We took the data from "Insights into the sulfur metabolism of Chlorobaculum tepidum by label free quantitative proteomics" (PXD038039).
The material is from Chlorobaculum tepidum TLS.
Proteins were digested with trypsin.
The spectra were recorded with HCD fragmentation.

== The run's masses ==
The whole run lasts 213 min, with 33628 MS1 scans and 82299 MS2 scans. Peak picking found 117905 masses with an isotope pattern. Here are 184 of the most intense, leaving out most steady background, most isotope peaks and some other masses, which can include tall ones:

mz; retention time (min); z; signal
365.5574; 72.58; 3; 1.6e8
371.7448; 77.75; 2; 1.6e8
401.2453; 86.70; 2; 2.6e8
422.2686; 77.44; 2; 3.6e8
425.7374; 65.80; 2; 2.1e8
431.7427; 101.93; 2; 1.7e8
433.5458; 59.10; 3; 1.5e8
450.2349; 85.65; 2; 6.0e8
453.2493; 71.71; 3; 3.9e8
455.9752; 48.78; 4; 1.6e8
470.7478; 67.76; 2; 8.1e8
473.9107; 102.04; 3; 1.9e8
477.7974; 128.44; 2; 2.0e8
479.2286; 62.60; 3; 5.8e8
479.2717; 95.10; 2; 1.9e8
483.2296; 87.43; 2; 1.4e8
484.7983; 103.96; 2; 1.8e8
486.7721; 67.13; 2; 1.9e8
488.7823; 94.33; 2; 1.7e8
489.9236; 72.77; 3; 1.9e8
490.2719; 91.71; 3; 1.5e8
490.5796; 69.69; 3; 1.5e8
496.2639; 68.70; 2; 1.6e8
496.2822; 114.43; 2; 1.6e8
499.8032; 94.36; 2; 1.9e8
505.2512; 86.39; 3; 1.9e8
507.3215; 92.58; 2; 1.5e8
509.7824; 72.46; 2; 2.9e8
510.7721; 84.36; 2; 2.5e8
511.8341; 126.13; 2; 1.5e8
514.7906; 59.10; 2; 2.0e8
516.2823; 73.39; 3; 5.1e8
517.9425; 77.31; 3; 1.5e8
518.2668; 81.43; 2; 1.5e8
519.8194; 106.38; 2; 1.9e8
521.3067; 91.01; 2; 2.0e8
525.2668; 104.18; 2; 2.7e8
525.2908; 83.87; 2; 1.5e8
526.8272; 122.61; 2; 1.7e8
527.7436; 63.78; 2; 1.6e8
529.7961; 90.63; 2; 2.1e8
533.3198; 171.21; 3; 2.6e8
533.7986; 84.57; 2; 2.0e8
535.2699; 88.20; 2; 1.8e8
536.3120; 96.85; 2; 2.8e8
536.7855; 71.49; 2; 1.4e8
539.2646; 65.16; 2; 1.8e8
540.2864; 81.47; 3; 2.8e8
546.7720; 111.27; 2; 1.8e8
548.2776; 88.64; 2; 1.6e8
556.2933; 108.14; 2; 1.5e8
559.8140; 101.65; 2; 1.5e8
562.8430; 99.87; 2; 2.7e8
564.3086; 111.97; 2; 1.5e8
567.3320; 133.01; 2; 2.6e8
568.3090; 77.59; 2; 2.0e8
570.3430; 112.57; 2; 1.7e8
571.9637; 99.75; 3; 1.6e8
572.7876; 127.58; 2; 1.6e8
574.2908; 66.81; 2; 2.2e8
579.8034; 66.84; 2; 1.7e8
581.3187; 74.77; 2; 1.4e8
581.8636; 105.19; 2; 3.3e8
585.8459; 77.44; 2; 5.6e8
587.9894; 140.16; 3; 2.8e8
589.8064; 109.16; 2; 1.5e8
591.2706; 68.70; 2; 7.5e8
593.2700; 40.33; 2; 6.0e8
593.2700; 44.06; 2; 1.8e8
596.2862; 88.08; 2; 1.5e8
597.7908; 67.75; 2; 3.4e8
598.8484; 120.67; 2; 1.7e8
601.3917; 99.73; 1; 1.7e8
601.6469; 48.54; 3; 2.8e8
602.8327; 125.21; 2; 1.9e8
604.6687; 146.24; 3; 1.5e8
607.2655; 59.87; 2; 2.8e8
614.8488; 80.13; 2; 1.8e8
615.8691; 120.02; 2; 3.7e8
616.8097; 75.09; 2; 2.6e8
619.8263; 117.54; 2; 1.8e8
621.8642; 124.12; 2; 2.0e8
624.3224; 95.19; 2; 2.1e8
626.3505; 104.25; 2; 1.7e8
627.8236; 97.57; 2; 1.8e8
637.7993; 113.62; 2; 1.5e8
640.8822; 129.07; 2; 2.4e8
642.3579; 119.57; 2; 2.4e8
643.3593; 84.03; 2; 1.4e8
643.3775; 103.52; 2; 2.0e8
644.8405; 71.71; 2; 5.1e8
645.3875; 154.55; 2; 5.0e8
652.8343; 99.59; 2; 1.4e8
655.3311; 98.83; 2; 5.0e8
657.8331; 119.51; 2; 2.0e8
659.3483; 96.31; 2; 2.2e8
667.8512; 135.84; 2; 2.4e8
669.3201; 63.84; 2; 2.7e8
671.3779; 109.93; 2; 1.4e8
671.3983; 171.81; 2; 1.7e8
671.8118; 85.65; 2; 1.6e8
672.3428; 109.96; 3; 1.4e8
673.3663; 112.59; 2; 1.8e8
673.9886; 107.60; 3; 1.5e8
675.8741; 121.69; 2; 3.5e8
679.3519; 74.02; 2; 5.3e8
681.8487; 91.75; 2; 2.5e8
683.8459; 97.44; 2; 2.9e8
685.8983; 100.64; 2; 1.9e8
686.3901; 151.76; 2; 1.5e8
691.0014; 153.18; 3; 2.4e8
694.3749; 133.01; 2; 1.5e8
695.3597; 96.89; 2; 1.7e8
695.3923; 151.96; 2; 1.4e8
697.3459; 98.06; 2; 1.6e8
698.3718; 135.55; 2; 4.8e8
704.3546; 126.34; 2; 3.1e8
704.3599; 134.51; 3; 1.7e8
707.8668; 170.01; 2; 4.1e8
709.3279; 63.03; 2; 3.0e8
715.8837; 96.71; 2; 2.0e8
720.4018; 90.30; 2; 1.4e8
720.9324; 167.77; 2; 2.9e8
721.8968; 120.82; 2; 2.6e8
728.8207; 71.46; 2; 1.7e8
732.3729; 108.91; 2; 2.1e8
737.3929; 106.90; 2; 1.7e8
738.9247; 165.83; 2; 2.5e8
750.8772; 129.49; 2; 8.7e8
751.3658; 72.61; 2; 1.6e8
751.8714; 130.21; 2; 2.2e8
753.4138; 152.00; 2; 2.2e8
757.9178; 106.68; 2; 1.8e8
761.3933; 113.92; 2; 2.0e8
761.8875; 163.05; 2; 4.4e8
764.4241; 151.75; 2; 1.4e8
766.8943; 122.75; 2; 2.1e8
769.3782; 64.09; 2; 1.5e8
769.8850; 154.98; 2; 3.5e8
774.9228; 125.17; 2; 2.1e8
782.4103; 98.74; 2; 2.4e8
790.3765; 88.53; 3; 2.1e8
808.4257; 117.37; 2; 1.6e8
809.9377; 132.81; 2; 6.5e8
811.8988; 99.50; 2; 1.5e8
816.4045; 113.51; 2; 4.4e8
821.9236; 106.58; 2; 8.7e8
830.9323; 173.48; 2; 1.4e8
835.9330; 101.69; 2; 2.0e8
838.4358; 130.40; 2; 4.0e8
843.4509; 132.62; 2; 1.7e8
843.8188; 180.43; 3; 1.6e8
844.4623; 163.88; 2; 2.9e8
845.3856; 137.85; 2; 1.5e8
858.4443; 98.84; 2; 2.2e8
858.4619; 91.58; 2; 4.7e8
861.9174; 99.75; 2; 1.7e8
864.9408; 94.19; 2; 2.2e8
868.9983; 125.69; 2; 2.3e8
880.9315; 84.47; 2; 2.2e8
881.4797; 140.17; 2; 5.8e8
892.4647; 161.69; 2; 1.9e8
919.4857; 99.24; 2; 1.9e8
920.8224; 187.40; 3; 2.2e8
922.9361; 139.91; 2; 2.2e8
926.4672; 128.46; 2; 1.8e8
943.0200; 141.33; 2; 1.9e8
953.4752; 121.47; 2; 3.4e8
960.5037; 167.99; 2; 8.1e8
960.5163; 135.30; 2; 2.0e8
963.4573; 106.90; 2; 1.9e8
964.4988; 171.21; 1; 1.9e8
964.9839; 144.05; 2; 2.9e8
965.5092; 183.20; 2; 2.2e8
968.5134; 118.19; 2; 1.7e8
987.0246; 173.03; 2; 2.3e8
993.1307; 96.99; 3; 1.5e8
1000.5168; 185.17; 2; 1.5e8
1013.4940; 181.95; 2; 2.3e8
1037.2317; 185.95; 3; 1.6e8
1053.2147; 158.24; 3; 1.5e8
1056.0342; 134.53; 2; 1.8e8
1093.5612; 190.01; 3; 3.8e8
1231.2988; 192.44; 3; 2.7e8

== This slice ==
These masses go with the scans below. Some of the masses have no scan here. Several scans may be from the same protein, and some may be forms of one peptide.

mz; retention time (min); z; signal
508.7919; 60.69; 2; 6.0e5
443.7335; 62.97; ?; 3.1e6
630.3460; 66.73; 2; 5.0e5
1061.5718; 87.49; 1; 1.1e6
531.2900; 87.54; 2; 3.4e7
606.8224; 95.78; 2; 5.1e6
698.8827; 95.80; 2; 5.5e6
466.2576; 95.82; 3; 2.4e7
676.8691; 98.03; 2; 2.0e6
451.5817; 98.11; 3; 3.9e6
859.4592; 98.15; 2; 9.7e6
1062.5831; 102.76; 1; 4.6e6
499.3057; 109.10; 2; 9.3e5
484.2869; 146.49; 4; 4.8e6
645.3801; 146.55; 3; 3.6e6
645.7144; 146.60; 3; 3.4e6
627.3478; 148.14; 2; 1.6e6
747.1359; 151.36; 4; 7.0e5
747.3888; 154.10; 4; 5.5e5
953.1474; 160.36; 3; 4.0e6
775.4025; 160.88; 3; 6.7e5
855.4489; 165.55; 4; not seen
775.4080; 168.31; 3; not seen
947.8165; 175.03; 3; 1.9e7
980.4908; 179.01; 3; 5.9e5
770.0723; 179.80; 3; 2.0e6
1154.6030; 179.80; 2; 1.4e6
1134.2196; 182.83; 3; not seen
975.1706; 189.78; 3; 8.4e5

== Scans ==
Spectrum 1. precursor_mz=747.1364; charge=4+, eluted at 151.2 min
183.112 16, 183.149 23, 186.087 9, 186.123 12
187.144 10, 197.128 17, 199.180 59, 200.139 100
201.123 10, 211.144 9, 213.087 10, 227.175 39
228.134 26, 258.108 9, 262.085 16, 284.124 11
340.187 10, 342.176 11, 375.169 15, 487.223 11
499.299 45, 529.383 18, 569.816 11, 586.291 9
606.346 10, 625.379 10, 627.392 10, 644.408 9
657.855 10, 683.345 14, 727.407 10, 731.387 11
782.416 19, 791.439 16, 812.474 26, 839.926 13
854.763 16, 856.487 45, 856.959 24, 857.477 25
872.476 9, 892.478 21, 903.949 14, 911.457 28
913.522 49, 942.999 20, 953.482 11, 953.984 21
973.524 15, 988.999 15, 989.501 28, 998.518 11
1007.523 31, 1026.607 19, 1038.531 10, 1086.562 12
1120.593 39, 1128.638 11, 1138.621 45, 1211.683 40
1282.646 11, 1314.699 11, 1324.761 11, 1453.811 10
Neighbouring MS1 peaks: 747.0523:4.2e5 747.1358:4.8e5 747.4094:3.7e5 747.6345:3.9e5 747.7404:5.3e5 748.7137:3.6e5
Peak assignments:
529.383	y4
644.408	y5
856.487	y7
1128.638	y10
1314.699	y12
657.855	y12++
731.387	y13++
903.949	y16++
953.482	y17++
988.999	y18++
1038.531	y19++
854.763	y23+++
228.134	b2
200.139	a2
340.187	internal-PIE
487.223	internal-PIEM(+15.99)
586.291	internal-PIEM(+15.99)V
683.345	internal-PVPIEM(+15.99)
953.984	y17++ isotope
989.501	y18++ isotope
Likeliest peptide: NIPVPIEM(+15.99)VAVEDTFGESGKPDDLLRK
Match confidence: 90%
Likely interfering peptide: LLETAMQELGQITGQKPQVR (3+, m/z 747.41): b2 227.175, y4 499.299, y5 627.392, y7 812.474, y8 913.522, y9 1026.607, y11 1211.683, y12 1324.761, y13 1453.811

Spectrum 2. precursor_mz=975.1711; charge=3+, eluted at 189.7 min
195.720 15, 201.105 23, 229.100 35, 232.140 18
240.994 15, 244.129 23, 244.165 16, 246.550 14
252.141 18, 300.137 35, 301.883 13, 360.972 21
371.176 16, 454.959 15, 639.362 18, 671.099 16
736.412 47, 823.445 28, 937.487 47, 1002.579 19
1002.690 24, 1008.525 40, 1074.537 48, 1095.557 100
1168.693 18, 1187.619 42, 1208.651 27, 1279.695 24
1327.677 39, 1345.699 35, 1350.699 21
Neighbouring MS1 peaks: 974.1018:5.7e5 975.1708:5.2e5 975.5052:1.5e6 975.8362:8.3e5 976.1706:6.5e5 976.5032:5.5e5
Peak assignments:
232.140	y2
639.362	y5
736.412	y6
823.445	y7
937.487	y8
1008.525	y9
1095.557	y10
1208.651	y11
244.129	b3
1074.537	b10
1187.619	b11
1345.699	b13
1327.677	b13-H2O
201.105	internal-PM-CO
229.100	internal-PM
300.137	internal-APM
371.176	internal-APMA
Likeliest peptide: TAAFYNVAHVLSAPMAALSANSPFLFGR
Match confidence: 99%

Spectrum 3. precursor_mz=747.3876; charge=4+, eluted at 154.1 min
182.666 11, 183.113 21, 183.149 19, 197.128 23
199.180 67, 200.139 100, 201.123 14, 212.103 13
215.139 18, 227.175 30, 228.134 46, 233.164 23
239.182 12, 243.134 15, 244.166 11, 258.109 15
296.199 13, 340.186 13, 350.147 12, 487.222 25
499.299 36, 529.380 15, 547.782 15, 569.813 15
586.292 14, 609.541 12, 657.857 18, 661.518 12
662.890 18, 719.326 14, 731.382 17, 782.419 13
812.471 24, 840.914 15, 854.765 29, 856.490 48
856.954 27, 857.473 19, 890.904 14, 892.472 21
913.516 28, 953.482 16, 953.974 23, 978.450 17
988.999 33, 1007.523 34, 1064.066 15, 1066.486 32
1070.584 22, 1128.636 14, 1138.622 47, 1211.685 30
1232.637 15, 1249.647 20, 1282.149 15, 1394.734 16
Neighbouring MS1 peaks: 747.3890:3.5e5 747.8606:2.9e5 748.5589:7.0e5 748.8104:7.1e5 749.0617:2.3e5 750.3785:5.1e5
Peak assignments:
529.380	y4
856.490	y7
1128.636	y10
657.857	y12++
731.382	y13++
953.482	y17++
988.999	y18++
854.765	y23+++
228.134	b2
200.139	a2
340.186	internal-PIE
487.222	internal-PIEM(+15.99)
586.292	internal-PIEM(+15.99)V
Likeliest peptide: NIPVPIEM(+15.99)VAVEDTFGESGKPDDLLRK at M+1
Match confidence: 85%

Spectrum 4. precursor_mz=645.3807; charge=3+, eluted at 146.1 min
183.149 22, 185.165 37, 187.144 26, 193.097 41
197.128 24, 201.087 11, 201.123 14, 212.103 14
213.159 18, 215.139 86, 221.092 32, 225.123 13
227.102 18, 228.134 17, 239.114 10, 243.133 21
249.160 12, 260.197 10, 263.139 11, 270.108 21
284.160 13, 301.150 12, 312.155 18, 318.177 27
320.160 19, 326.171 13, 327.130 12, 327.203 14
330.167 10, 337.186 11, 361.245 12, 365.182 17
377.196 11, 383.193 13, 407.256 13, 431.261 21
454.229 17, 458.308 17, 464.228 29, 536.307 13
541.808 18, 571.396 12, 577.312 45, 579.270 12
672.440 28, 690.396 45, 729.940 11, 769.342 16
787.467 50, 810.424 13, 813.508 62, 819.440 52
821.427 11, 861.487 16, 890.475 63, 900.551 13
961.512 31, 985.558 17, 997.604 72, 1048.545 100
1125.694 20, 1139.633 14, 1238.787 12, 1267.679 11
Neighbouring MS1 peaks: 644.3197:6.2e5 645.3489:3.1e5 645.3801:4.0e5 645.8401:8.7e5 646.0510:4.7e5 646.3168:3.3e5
Peak assignments:
458.308	y4
571.396	y5
672.440	y6
787.467	y7
900.551	y8
997.604	y9
1125.694	y10
1238.787	y11
861.487	y15++
213.159	b2
327.203	b3
729.940	y13-H2O++
185.165	a2
312.155	internal-IDT-H2O
326.171	internal-PID
330.167	internal-IDT
Likeliest peptide: VINMHTIKPIDTLAIVR
Match confidence: 99%

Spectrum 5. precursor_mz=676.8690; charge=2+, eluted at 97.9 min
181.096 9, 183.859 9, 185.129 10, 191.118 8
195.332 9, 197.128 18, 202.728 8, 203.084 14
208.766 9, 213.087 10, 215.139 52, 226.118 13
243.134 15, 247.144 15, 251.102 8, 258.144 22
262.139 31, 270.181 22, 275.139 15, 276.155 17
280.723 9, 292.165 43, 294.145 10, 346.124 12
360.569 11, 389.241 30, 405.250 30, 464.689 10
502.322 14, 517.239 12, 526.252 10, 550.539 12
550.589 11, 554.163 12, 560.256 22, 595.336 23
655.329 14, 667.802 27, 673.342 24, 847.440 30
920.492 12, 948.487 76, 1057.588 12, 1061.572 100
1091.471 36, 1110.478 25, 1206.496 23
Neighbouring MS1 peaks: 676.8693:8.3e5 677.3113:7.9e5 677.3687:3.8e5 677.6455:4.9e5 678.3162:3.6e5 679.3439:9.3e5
Peak assignments:
276.155	y2
389.241	y3
502.322	y4
847.440	y7
948.487	y8
1061.572	y9
595.336	y10++
292.165	b2
405.250	b3
258.144	y2-H2O
275.139	b2-NH3
197.128	internal-LT-H2O
215.139	internal-LT
243.134	internal-LE
346.124	internal-TED
Likeliest peptide: YKLTTEDILEK
Match confidence: 99%

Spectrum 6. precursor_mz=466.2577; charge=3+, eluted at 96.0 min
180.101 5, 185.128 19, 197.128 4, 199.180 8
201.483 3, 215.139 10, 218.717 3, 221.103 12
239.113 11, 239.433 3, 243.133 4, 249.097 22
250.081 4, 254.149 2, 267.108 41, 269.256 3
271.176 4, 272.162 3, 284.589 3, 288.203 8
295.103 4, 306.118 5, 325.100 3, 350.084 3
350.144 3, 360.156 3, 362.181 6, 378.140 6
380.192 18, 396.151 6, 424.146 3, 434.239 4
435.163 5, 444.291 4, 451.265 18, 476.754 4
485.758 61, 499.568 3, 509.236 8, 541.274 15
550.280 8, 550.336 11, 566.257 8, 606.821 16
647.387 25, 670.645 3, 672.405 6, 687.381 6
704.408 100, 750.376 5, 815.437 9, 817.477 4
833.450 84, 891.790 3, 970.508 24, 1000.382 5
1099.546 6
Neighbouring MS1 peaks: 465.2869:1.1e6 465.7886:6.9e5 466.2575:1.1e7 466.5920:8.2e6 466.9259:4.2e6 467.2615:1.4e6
Peak assignments:
288.203	y2
451.265	y3
550.336	y4
647.387	y5
704.408	y6
833.450	y7
970.508	y8
485.758	y8++
1099.546	y9
550.280	y9++
606.821	y10++
185.128	b2
750.376	b7
271.176	y2-NH3
434.239	y3-NH3
687.381	y6-NH3
815.437	y7-H2O
476.754	y8-H2O++
541.274	y9-H2O++
197.128	internal-PV
215.139	internal-IE-CO
239.113	internal-EH-CO
243.133	internal-IE
249.097	internal-EH-H2O
254.149	internal-GPV
267.108	internal-EH
362.181	internal-IEH-H2O
378.140	internal-EHE-H2O
380.192	internal-IEH
396.151	internal-EHE
509.236	internal-IEHE
Likeliest peptide: AIIEHEGPVYLR
Match confidence: 99%

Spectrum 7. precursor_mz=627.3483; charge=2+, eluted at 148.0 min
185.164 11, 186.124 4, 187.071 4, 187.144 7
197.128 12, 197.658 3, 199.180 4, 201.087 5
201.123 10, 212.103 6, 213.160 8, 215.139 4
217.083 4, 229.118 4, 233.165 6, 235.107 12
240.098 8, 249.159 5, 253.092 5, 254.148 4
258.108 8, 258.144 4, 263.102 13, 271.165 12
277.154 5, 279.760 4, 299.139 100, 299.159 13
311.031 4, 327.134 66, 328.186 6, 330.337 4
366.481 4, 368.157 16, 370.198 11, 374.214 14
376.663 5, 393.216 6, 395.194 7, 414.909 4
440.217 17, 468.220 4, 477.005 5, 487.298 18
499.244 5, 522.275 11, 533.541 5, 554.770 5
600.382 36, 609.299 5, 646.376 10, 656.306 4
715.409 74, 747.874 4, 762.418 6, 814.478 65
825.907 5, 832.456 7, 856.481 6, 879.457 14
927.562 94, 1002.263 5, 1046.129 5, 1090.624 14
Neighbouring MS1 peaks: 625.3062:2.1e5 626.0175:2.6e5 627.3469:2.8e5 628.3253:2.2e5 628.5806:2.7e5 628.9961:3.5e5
Peak assignments:
374.214	y3
487.298	y4
600.382	y5
715.409	y6
814.478	y7
927.562	y8
1090.624	y9
327.134	b2
440.217	b3
299.139	a2
185.164	internal-LV-CO
201.123	internal-DI-CO
213.160	internal-LV
229.118	internal-DI
249.159	internal-YL-CO
277.154	internal-YL
328.186	internal-LVD
Likeliest peptide: YYLVDILAQR
Match confidence: 99%

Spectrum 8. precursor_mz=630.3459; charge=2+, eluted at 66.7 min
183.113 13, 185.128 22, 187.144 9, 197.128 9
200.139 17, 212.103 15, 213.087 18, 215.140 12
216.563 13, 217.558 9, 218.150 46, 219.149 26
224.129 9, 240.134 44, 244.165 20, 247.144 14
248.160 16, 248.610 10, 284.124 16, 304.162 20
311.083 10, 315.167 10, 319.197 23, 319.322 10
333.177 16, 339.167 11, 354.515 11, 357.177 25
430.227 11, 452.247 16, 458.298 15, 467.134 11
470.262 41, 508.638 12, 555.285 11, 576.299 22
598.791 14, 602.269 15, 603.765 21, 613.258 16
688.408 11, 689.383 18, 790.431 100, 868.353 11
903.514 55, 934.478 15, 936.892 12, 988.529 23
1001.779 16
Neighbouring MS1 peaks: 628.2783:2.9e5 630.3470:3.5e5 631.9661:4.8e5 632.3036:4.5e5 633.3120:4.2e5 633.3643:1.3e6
Peak assignments:
218.150	y2
319.197	y3
576.299	y5
689.383	y6
790.431	y7
903.514	y8
357.177	b3
470.262	b4
200.139	y2-H2O
430.227	y4-NH3
339.167	b3-H2O
452.247	b4-H2O
Likeliest peptide: (+42.01)-GEKITIEQTAK
Match confidence: 98%

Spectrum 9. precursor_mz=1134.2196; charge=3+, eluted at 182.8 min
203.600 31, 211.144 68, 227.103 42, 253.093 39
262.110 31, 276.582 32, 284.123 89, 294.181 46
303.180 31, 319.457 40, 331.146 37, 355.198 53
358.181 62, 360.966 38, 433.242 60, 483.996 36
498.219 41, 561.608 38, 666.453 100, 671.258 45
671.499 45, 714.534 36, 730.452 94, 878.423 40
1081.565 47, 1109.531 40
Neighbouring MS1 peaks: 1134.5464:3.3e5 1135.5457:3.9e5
Peak assignments: no ion series assigned
Likeliest peptide: unassigned

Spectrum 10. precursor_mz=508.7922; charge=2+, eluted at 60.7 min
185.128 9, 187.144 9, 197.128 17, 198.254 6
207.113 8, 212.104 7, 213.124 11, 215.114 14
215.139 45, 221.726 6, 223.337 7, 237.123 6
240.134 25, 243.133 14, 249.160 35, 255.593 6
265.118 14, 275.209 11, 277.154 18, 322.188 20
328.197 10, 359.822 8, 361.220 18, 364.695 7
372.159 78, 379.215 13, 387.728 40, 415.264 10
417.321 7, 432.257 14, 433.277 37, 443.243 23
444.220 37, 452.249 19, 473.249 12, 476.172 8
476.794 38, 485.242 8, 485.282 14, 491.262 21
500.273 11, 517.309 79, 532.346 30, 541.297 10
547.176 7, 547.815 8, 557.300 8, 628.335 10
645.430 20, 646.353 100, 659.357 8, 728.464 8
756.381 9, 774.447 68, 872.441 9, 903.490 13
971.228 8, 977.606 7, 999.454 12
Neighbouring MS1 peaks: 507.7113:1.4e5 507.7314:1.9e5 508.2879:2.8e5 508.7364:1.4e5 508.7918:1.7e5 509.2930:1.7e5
Peak assignments:
361.220	y3
517.309	y5
646.353	y6
774.447	y7
387.728	y7++
903.490	y8
452.249	y8++
243.133	b2
500.273	b4
379.215	y7-NH3++
443.243	y8-H2O++
215.139	a2
Likeliest peptide: LEKEGVSVR
Match confidence: 99%

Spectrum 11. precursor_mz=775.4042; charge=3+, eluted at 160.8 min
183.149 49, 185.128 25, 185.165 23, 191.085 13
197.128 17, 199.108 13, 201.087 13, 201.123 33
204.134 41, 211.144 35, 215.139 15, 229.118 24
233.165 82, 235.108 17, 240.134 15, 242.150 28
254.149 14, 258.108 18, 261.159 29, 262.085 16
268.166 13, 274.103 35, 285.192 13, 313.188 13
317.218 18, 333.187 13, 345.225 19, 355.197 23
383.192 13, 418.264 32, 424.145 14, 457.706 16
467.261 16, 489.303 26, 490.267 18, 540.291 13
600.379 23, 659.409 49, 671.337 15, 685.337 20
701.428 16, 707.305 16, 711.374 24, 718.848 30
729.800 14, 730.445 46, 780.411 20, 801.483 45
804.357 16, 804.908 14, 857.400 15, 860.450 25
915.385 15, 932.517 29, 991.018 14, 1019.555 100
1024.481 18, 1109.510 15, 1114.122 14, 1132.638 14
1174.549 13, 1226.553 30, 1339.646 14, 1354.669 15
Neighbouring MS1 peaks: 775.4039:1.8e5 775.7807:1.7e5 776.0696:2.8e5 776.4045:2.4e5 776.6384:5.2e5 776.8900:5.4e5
Peak assignments:
204.134	y2
317.218	y3
418.264	y4
489.303	y5
659.409	y7
730.445	y8
801.483	y9
932.517	y10
1019.555	y11
1132.638	y12
261.159	b2
490.267	b4
860.450	b8
201.123	y4-NH3++
1174.549	b11-H2O
233.165	a2
185.128	internal-IA
197.128	internal-TI-H2O
201.087	internal-AE
215.139	internal-TI
242.150	internal-IQ
262.085	internal-NM(+15.99)
313.188	internal-AAGL
Likeliest peptide: FIQTGIAEANM(+15.99)ISMAAGLATIGK
Match confidence: 99%

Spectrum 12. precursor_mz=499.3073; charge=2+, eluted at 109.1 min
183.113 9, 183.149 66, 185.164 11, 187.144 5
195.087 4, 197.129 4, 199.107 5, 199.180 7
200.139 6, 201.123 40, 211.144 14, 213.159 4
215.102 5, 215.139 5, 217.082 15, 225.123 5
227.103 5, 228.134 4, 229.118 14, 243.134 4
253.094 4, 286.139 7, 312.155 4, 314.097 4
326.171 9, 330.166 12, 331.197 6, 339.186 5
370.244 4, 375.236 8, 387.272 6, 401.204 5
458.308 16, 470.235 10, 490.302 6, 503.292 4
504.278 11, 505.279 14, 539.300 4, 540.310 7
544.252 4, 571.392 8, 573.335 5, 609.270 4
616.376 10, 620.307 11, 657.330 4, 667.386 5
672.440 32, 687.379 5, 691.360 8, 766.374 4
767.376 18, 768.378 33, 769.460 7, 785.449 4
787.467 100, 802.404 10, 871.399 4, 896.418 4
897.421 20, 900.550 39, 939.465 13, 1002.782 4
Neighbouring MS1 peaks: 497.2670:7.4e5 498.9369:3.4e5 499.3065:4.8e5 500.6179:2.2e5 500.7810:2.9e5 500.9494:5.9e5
Against scan 4, this peptide measures about 936.52 Da lighter. Shared peaks include that scan's y4, y5, y6, y7 and y8.
Peak assignments:
387.272	y3
458.308	y4
571.392	y5
672.440	y6
787.467	y7
900.550	y8
211.144	b2
326.171	b3
370.244	y3-NH3
769.460	y7-H2O
183.149	a2
490.302	prec-H2O++
185.164	internal-IV-CO
187.144	internal-TL-CO
197.129	internal-TL-H2O
201.123	internal-ID-CO
213.159	internal-IV
215.139	internal-TL
217.082	internal-DT
229.118	internal-ID
312.155	internal-IDT-H2O
330.166	internal-IDT
401.204	internal-DTLA
Likeliest peptide: PIDTLAIVR
Match confidence: 99%

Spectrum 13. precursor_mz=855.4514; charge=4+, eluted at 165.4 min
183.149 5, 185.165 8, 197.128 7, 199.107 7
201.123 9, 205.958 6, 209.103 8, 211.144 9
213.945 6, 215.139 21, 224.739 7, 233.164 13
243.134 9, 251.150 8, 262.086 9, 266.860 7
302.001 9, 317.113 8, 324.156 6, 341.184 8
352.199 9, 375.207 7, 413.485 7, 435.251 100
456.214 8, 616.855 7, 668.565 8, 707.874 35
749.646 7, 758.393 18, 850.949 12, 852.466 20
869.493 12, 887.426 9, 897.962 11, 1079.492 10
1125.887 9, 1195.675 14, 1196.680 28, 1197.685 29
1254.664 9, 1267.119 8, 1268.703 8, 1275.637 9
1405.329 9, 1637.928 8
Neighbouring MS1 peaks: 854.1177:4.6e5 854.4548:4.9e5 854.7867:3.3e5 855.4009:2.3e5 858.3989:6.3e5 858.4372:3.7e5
Peak assignments:
869.493	y8
435.251	y8++
707.874	y13++
758.393	y14++
897.962	y17++
243.134	b2
852.466	y8-NH3
215.139	a2
183.149	internal-IP-CO
197.128	internal-PV
199.107	internal-TP
209.103	internal-AH
211.144	internal-IP
Likeliest peptide: ELWDETRIPLLEQAAHTPSFVDPTGRPVSR at M+1
Match confidence: 60%

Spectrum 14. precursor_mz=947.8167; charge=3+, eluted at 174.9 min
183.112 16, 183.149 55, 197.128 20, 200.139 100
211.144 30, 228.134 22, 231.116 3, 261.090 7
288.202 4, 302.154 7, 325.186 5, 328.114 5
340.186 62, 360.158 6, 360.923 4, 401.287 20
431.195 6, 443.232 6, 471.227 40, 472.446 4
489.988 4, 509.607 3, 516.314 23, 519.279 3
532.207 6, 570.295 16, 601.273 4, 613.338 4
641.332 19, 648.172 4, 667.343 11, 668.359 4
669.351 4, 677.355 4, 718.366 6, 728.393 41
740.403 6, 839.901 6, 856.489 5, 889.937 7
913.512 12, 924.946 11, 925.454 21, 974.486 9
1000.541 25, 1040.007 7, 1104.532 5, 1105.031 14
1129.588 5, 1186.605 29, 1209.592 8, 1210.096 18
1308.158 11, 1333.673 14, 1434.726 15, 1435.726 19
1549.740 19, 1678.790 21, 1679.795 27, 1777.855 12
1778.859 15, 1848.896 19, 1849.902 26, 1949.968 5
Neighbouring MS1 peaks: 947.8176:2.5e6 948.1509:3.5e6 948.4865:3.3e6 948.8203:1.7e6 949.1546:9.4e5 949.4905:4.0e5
Peak assignments:
288.202	y2
401.287	y3
516.314	y4
728.393	y6
856.489	y7
913.512	y8
1000.541	y9
1129.588	y10
1186.605	y11
1333.673	y12
667.343	y12++
1434.726	y13
1549.740	y14
1678.790	y15
839.901	y15++
1777.855	y16
1848.896	y17
924.946	y17++
974.486	y18++
1040.007	y19++
1104.532	y20++
1209.592	y22++
228.134	b2
325.186	b3
200.139	a2
183.149	internal-IP-CO
197.128	internal-PV
211.144	internal-IP
231.116	internal-MV
261.090	internal-EM
302.154	internal-MVA
328.114	internal-PDD
340.186	internal-PIE
360.158	internal-EMV
431.195	internal-EMVA
471.227	internal-PIEM
570.295	internal-PIEMV
641.332	internal-PIEMVA
925.454	y17++ isotope
1210.096	y22++ isotope
1435.726	y13 isotope
1679.795	y15 isotope
1778.859	y16 isotope
1849.902	y17 isotope
Likeliest peptide: NIPVPIEMVAVEDTFGESGKPDDLLR
Match confidence: 99%

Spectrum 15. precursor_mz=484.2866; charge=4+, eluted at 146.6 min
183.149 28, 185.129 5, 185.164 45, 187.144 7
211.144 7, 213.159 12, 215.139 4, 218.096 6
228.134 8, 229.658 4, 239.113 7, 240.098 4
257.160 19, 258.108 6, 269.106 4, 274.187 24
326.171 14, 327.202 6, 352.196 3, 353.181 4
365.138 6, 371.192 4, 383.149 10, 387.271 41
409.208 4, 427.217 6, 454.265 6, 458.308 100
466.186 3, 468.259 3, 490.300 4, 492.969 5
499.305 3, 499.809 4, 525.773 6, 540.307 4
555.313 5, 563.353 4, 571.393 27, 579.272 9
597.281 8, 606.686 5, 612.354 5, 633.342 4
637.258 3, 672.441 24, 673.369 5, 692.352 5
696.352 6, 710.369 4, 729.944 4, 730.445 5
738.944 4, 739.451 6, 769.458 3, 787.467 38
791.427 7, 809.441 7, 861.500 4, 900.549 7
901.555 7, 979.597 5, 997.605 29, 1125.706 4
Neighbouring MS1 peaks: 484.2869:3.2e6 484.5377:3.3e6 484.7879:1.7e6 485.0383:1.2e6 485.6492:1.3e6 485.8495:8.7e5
Same neutral mass as scan 4, in a different charge state. Recurring here: scan 4's y4, y5, y6, y7, y8, y9, y10 and y15++.
Peak assignments:
274.187	y2
387.271	y3
458.308	y4
229.658	y4++
571.393	y5
672.441	y6
787.467	y7
900.549	y8
997.605	y9
499.305	y9++
1125.706	y10
563.353	y10++
738.944	y13++
492.969	y13+++
861.500	y15++
612.354	y16+++
213.159	b2
327.202	b3
696.352	b6
809.441	b7
257.160	y2-NH3
769.458	y7-H2O
979.597	y9-H2O
490.300	y9-H2O++
729.944	y13-H2O++
791.427	b7-H2O
673.369	b12-H2O++
185.164	a2
183.149	internal-PI-CO
185.129	internal-LA
187.144	internal-TI-CO
211.144	internal-PI
215.139	internal-TI
228.134	internal-IN
239.113	internal-HT
269.106	internal-MH
326.171	internal-PID
352.196	internal-HTI
383.149	internal-NMH
427.217	internal-PIDT
454.265	internal-KPID
540.307	internal-PIDTL
499.809	y9++ isotope
730.445	y13-H2O++ isotope
739.451	y13++ isotope
901.555	y8 isotope
Likeliest peptide: VINMHTIKPIDTLAIVR
Match confidence: 99%

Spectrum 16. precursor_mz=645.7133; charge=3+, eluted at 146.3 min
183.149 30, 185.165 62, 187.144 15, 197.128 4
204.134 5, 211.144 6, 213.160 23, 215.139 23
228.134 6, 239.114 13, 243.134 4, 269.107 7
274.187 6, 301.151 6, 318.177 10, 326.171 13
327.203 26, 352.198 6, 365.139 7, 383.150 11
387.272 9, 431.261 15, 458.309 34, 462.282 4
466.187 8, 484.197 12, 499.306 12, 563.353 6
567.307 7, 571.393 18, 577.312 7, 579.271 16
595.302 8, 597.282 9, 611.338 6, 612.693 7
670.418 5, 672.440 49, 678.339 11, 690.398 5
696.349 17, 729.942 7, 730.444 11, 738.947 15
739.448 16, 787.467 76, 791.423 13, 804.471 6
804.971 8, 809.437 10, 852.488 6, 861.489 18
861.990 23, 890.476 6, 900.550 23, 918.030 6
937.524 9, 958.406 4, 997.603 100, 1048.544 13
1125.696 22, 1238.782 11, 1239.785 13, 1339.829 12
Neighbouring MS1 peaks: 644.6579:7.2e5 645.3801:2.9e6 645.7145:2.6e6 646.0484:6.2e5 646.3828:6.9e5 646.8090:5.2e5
Peak assignments:
274.187	y2
387.272	y3
458.309	y4
571.393	y5
672.440	y6
787.467	y7
900.550	y8
997.603	y9
499.306	y9++
1125.696	y10
563.353	y10++
1238.782	y11
1339.829	y12
670.418	y12++
738.947	y13++
804.471	y14++
861.489	y15++
918.030	y16++
213.160	b2
327.203	b3
595.302	b5
696.349	b6
809.437	b7
937.524	b8
729.942	y13-H2O++
852.488	y15-H2O++
678.339	b6-H2O
791.423	b7-H2O
185.165	a2
567.307	a5
183.149	internal-PI-CO
187.144	internal-TI-CO
197.128	internal-TI-H2O
211.144	internal-PI
215.139	internal-TI
228.134	internal-IN
239.114	internal-HT
269.107	internal-MH
326.171	internal-PID
352.198	internal-HTI
383.150	internal-NMH
484.197	internal-NMHT
611.338	internal-PIDTLA
730.444	y13-H2O++ isotope
739.448	y13++ isotope
804.971	y14++ isotope
861.990	y15++ isotope
1239.785	y11 isotope
Likeliest peptide: VINMHTIKPIDTLAIVR at M+1
Match confidence: 99%

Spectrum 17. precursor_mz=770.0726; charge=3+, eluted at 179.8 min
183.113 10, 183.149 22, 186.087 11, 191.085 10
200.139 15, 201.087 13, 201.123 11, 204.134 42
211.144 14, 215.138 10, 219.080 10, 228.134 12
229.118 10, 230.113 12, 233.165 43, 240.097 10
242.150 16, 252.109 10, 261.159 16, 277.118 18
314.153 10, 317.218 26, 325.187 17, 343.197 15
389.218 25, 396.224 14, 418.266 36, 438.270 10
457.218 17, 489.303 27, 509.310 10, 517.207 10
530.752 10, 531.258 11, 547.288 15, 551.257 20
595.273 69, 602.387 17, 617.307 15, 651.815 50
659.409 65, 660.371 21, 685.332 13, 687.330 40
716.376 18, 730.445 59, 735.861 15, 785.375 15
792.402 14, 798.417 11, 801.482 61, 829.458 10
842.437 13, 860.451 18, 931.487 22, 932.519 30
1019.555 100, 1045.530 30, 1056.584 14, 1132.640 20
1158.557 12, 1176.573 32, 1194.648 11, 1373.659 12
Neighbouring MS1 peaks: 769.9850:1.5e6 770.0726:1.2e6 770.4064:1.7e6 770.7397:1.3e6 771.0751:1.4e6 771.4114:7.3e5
Relative to scan 11, the neutral mass is about 15.99 Da lighter. Shared peaks include that scan's y4, y5, y7, y8, y9, y10, y11 and y12.
Peak assignments:
204.134	y2
317.218	y3
418.266	y4
489.303	y5
602.387	y6
659.409	y7
730.445	y8
801.482	y9
932.519	y10
1019.555	y11
1132.640	y12
261.159	b2
389.218	b3
547.288	b5
660.371	b6
860.451	b8
931.487	b9
1045.530	b10
1176.573	b11
201.123	y4-NH3++
716.376	y15-NH3++
842.437	b8-H2O
1158.557	b11-H2O
233.165	a2
186.087	internal-AN
191.085	internal-SM-CO
201.087	internal-AE
215.138	internal-TI
219.080	internal-SM
230.113	internal-QT
242.150	internal-IQ
325.187	internal-IQT-H2O
343.197	internal-IQT
Likeliest peptide: FIQTGIAEANMISMAAGLATIGK
Match confidence: 99%

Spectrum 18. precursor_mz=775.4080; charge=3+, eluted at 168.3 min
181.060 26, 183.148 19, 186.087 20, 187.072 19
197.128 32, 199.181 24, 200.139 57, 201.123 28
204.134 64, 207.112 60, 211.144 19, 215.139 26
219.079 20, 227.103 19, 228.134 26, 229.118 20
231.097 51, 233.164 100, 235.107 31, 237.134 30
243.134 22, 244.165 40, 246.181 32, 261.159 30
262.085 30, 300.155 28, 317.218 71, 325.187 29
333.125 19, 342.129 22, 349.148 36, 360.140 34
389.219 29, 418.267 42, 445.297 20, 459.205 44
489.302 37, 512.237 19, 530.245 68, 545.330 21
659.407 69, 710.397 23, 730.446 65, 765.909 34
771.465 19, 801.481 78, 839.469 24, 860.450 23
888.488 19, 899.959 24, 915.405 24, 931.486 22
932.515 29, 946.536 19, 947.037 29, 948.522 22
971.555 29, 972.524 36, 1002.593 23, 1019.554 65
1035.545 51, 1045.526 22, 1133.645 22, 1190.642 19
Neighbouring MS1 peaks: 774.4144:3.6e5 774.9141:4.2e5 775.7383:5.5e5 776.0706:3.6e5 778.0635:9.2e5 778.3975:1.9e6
Same precursor as scan 11, but 7 min later. Recurring here: scan 11's y3, y4, y5, y7, y8, y9, y10 and y11.
Peak assignments:
204.134	y2
317.218	y3
418.267	y4
489.302	y5
659.407	y7
730.446	y8
801.481	y9
932.515	y10
1019.554	y11
261.159	b2
389.219	b3
860.450	b8
931.486	b9
1045.526	b10
201.123	y4-NH3++
233.164	a2
333.125	internal-ANM(+15.99)
Likeliest peptide: FIQTGIAEANM(+15.99)ISMAAGLATIGK
Match confidence: 60%
Not ruled out: FIQTGIAEANMISM(+15.99)AAGLATIGK (prob. 35%)
These differ only in where the modification sits.

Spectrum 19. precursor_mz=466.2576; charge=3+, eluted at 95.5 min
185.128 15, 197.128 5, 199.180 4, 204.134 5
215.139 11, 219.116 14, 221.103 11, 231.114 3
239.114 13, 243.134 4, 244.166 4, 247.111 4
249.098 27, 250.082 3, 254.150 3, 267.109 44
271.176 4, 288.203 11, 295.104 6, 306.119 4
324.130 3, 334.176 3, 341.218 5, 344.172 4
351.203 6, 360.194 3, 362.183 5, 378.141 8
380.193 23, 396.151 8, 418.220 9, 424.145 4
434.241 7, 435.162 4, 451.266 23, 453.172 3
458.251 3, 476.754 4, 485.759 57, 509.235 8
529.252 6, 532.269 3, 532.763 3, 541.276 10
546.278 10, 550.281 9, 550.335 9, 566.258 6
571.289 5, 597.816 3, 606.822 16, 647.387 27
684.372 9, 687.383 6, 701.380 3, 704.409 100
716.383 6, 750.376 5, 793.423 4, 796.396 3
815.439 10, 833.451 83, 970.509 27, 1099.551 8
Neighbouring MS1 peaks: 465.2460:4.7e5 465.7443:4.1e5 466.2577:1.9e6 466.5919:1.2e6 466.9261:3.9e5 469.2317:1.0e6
Same precursor as scan 6. The peaks in common include that scan's y5, y6, y7, y8, y8++, y9, y9++ and y10++.
Peak assignments:
288.203	y2
451.266	y3
550.335	y4
647.387	y5
704.409	y6
833.451	y7
970.509	y8
485.759	y8++
1099.551	y9
550.281	y9++
606.822	y10++
185.128	b2
750.376	b7
271.176	y2-NH3
434.241	y3-NH3
687.383	y6-NH3
815.439	y7-H2O
476.754	y8-H2O++
541.276	y9-H2O++
597.816	y10-H2O++
546.278	b10-H2O++
197.128	internal-PV
215.139	internal-IE-CO
239.114	internal-EH-CO
243.134	internal-IE
249.098	internal-EH-H2O
254.150	internal-GPV
267.109	internal-EH
306.119	internal-HEG-H2O
324.130	internal-HEG
362.183	internal-IEH-H2O
378.141	internal-EHE-H2O
380.193	internal-IEH
396.151	internal-EHE
453.172	internal-EHEG
509.235	internal-IEHE
Likeliest peptide: AIIEHEGPVYLR
Match confidence: 99%
Likely interfering peptide: M(+15.99)VLGYFGK (2+, m/z 465.74): y2 204.134, b2 247.111, y3 351.203, b3 360.194, y5 571.289, y6 684.372

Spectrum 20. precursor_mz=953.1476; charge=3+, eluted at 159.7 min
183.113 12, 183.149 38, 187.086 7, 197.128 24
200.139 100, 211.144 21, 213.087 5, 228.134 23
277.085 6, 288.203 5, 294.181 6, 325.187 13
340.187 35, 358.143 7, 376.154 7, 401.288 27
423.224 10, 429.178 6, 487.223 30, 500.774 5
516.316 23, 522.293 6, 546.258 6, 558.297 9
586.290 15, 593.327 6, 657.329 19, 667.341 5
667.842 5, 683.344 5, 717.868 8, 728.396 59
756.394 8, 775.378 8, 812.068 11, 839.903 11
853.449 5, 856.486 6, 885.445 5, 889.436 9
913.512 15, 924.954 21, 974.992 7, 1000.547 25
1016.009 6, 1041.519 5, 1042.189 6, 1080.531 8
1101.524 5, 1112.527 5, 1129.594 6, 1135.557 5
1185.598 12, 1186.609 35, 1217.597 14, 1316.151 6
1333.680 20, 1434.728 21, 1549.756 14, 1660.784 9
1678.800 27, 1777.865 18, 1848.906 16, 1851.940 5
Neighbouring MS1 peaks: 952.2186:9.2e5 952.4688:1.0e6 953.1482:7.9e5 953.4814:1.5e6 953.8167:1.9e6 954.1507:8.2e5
Compared with scan 14, the neutral mass is about 15.99 Da heavier. Shared peaks include that scan's y12++, y13, y14, y15, y15++, y16, y17 and y17++. Shifted by that mass, divided by the ion's charge: scan 14's y20++ to 1112.527, y22++ to 1217.597.
Peak assignments:
288.203	y2
401.288	y3
516.316	y4
728.396	y6
856.486	y7
913.512	y8
1000.547	y9
500.774	y9++
1129.594	y10
1186.609	y11
1333.680	y12
667.341	y12++
1434.728	y13
717.868	y13++
1549.756	y14
775.378	y14++
1678.800	y15
839.903	y15++
1777.865	y16
889.436	y16++
1848.906	y17
924.954	y17++
1112.527	y20++
1217.597	y22++
228.134	b2
325.187	b3
1660.784	y15-H2O
1080.531	y20-CH4SO++
1185.598	y22-CH4SO++
200.139	a2
183.149	internal-IP-CO
197.128	internal-PV
211.144	internal-IP
213.087	internal-PD
277.085	internal-EM(+15.99)
294.181	internal-PVP
340.187	internal-PIE
358.143	internal-EM(+15.99)V-H2O
376.154	internal-EM(+15.99)V
487.223	internal-PIEM(+15.99)
586.290	internal-PIEM(+15.99)V
657.329	internal-PIEM(+15.99)VA
683.344	internal-PVPIEM(+15.99)
667.842	y12++ isotope
Likeliest peptide: NIPVPIEM(+15.99)VAVEDTFGESGKPDDLLR
Match confidence: 99%

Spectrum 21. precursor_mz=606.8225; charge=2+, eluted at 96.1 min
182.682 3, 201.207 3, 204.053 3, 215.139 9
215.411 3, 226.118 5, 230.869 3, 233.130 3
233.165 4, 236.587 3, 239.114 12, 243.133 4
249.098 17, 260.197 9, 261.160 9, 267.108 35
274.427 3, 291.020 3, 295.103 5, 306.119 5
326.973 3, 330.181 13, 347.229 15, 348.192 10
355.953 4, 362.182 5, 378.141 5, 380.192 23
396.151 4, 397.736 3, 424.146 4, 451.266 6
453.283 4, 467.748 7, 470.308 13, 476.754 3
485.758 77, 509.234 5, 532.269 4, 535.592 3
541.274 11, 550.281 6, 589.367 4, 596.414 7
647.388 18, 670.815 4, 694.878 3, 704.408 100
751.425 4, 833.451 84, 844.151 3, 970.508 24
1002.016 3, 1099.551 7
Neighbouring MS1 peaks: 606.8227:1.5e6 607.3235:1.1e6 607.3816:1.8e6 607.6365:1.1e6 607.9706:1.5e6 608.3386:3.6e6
Relative to scan 19, this peptide measures about 184.12 Da lighter. Recurring here: that scan's y3, y5, y6, y7, y8, y8++, y9 and y9++.
Peak assignments:
451.266	y3
647.388	y5
704.408	y6
833.451	y7
970.508	y8
485.758	y8++
1099.551	y9
550.281	y9++
243.133	b2
380.192	b3
509.234	b4
476.754	y8-H2O++
541.274	y9-H2O++
362.182	b3-H2O
215.139	a2
239.114	internal-EH-CO
249.098	internal-EH-H2O
267.108	internal-EH
378.141	internal-EHE-H2O
396.151	internal-EHE
Likeliest peptide: IEHEGPVYLR
Match confidence: 99%

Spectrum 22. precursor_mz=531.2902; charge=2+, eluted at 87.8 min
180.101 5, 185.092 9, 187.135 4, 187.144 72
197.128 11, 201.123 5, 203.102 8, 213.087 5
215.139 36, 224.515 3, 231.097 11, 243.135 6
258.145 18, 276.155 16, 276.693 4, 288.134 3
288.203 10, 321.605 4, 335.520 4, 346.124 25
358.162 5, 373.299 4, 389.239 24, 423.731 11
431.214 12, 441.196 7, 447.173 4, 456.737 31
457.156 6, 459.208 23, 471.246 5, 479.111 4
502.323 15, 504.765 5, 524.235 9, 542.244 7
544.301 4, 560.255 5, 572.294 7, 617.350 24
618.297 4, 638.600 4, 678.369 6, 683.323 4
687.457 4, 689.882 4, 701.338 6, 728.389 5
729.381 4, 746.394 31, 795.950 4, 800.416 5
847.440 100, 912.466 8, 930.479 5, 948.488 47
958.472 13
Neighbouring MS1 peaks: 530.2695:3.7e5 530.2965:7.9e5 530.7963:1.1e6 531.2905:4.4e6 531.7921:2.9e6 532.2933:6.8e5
Against scan 5, the neutral mass is about 291.16 Da lighter. Recurring here: that scan's y2, y3, y4, y7 and y8.
Peak assignments:
276.155	y2
389.239	y3
502.323	y4
617.350	y5
746.394	y6
847.440	y7
948.488	y8
215.139	b2
560.255	b5
258.145	y2-H2O
930.479	y8-H2O
197.128	b2-H2O
542.244	b5-H2O
187.144	a2
185.092	internal-TT-H2O
203.102	internal-TT
213.087	internal-TE-H2O
231.097	internal-TE
243.135	internal-LE
346.124	internal-TED
358.162	internal-EDI
447.173	internal-TTED
459.208	internal-TEDI
471.246	internal-EDIL
Likeliest peptide: LTTEDILEK
Match confidence: 99%

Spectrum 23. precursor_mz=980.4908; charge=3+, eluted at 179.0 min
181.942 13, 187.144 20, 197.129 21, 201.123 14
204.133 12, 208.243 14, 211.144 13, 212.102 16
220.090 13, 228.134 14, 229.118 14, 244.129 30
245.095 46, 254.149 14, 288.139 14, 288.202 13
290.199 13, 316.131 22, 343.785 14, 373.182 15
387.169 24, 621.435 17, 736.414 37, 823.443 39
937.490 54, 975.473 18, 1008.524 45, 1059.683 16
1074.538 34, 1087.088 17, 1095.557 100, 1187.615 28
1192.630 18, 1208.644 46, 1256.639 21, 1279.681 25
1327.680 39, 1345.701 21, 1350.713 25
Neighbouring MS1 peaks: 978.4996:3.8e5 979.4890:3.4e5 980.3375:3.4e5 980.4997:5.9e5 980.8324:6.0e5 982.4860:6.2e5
Relative to scan 2, the neutral mass is about 15.96 Da heavier. The peaks in common include scan 2's b11, b13, y6, y7, y8, y9, y10 and y11.
Peak assignments:
736.414	y6
823.443	y7
937.490	y8
1008.524	y9
1095.557	y10
1208.644	y11
1279.681	y12
1350.713	y13
244.129	b3
975.473	b9
1074.538	b10
1187.615	b11
1345.701	b13
1256.639	b12-H2O
1327.680	b13-H2O
201.123	internal-LS
245.095	internal-PM(+15.99)
316.131	internal-APM(+15.99)
387.169	internal-APM(+15.99)A
Likeliest peptide: TAAFYNVAHVLSAPM(+15.99)AALSANSPFLFGR
Match confidence: 90%

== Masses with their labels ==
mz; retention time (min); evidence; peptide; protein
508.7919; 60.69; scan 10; LEKEGVSVR; Transketolase, C-terminal subunit (Q8KE86)
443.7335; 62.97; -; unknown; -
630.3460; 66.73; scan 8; (+42.01)-GEKITIEQTAK; Transketolase, C-terminal subunit (Q8KE86)
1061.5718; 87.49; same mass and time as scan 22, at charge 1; LTTEDILEK; Transketolase, C-terminal subunit (Q8KE86)
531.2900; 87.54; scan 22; LTTEDILEK; Transketolase, C-terminal subunit (Q8KE86)
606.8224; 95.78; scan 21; IEHEGPVYLR; Transketolase, C-terminal subunit (Q8KE86)
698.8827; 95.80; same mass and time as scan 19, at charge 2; AIIEHEGPVYLR; Transketolase, C-terminal subunit (Q8KE86)
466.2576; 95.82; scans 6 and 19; AIIEHEGPVYLR; Transketolase, C-terminal subunit (Q8KE86)
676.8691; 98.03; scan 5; YKLTTEDILEK; Transketolase, C-terminal subunit (Q8KE86)
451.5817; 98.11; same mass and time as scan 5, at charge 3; YKLTTEDILEK; Transketolase, C-terminal subunit (Q8KE86)
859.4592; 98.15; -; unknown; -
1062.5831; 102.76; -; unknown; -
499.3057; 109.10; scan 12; PIDTLAIVR; Transketolase, C-terminal subunit (Q8KE86)
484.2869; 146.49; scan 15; VINMHTIKPIDTLAIVR; Transketolase, C-terminal subunit (Q8KE86)
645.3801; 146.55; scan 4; VINMHTIKPIDTLAIVR; Transketolase, C-terminal subunit (Q8KE86)
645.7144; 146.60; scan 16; VINMHTIKPIDTLAIVR at M+1; Transketolase, C-terminal subunit (Q8KE86)
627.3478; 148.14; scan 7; YYLVDILAQR; Glutamate--cysteine ligase (Q8KBB3)
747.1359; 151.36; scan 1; NIPVPIEM(+15.99)VAVEDTFGESGKPDDLLRK; Transketolase, C-terminal subunit (Q8KE86)
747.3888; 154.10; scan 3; NIPVPIEM(+15.99)VAVEDTFGESGKPDDLLRK at M+1; Transketolase, C-terminal subunit (Q8KE86)
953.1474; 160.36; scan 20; NIPVPIEM(+15.99)VAVEDTFGESGKPDDLLR; Transketolase, C-terminal subunit (Q8KE86)
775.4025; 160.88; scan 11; FIQTGIAEANM(+15.99)ISMAAGLATIGK; Transketolase, C-terminal subunit (Q8KE86)
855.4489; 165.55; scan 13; ELWDETRIPLLEQAAHTPSFVDPTGRPVSR at M+1 (uncertain); Glutamate--cysteine ligase (Q8KBB3), if the peptide is right
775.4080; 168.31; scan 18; FIQTGIAEANM(+15.99)ISMAAGLATIGK (site uncertain); Transketolase, C-terminal subunit (Q8KE86)
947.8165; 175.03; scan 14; NIPVPIEMVAVEDTFGESGKPDDLLR; Transketolase, C-terminal subunit (Q8KE86)
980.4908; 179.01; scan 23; TAAFYNVAHVLSAPM(+15.99)AALSANSPFLFGR; Glutamate--cysteine ligase (Q8KBB3)
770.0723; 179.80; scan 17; FIQTGIAEANMISMAAGLATIGK; Transketolase, C-terminal subunit (Q8KE86)
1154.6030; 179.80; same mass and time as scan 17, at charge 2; FIQTGIAEANMISMAAGLATIGK; Transketolase, C-terminal subunit (Q8KE86)
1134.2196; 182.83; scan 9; unknown; -
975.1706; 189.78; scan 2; TAAFYNVAHVLSAPMAALSANSPFLFGR; Glutamate--cysteine ligase (Q8KBB3)

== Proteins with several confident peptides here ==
- Scans 1, 3, 4, 5, 6, 8, 10, 11, 12, 14, 15, 16, 17, 18, 19, 20, 21 and 22: 11 peptides of Transketolase, C-terminal subunit (CT0804, Q8KE86). These scans cover residues 2-12, 63-85, 165-176, 225-250 and 281-318 of its 327 residues.
- Scans 2, 7 and 23: 2 peptides of Glutamate--cysteine ligase (CT1876, Q8KBB3). These scans cover residues 211-238 and 432-441 of its 485 residues. Scan 13 may belong here too.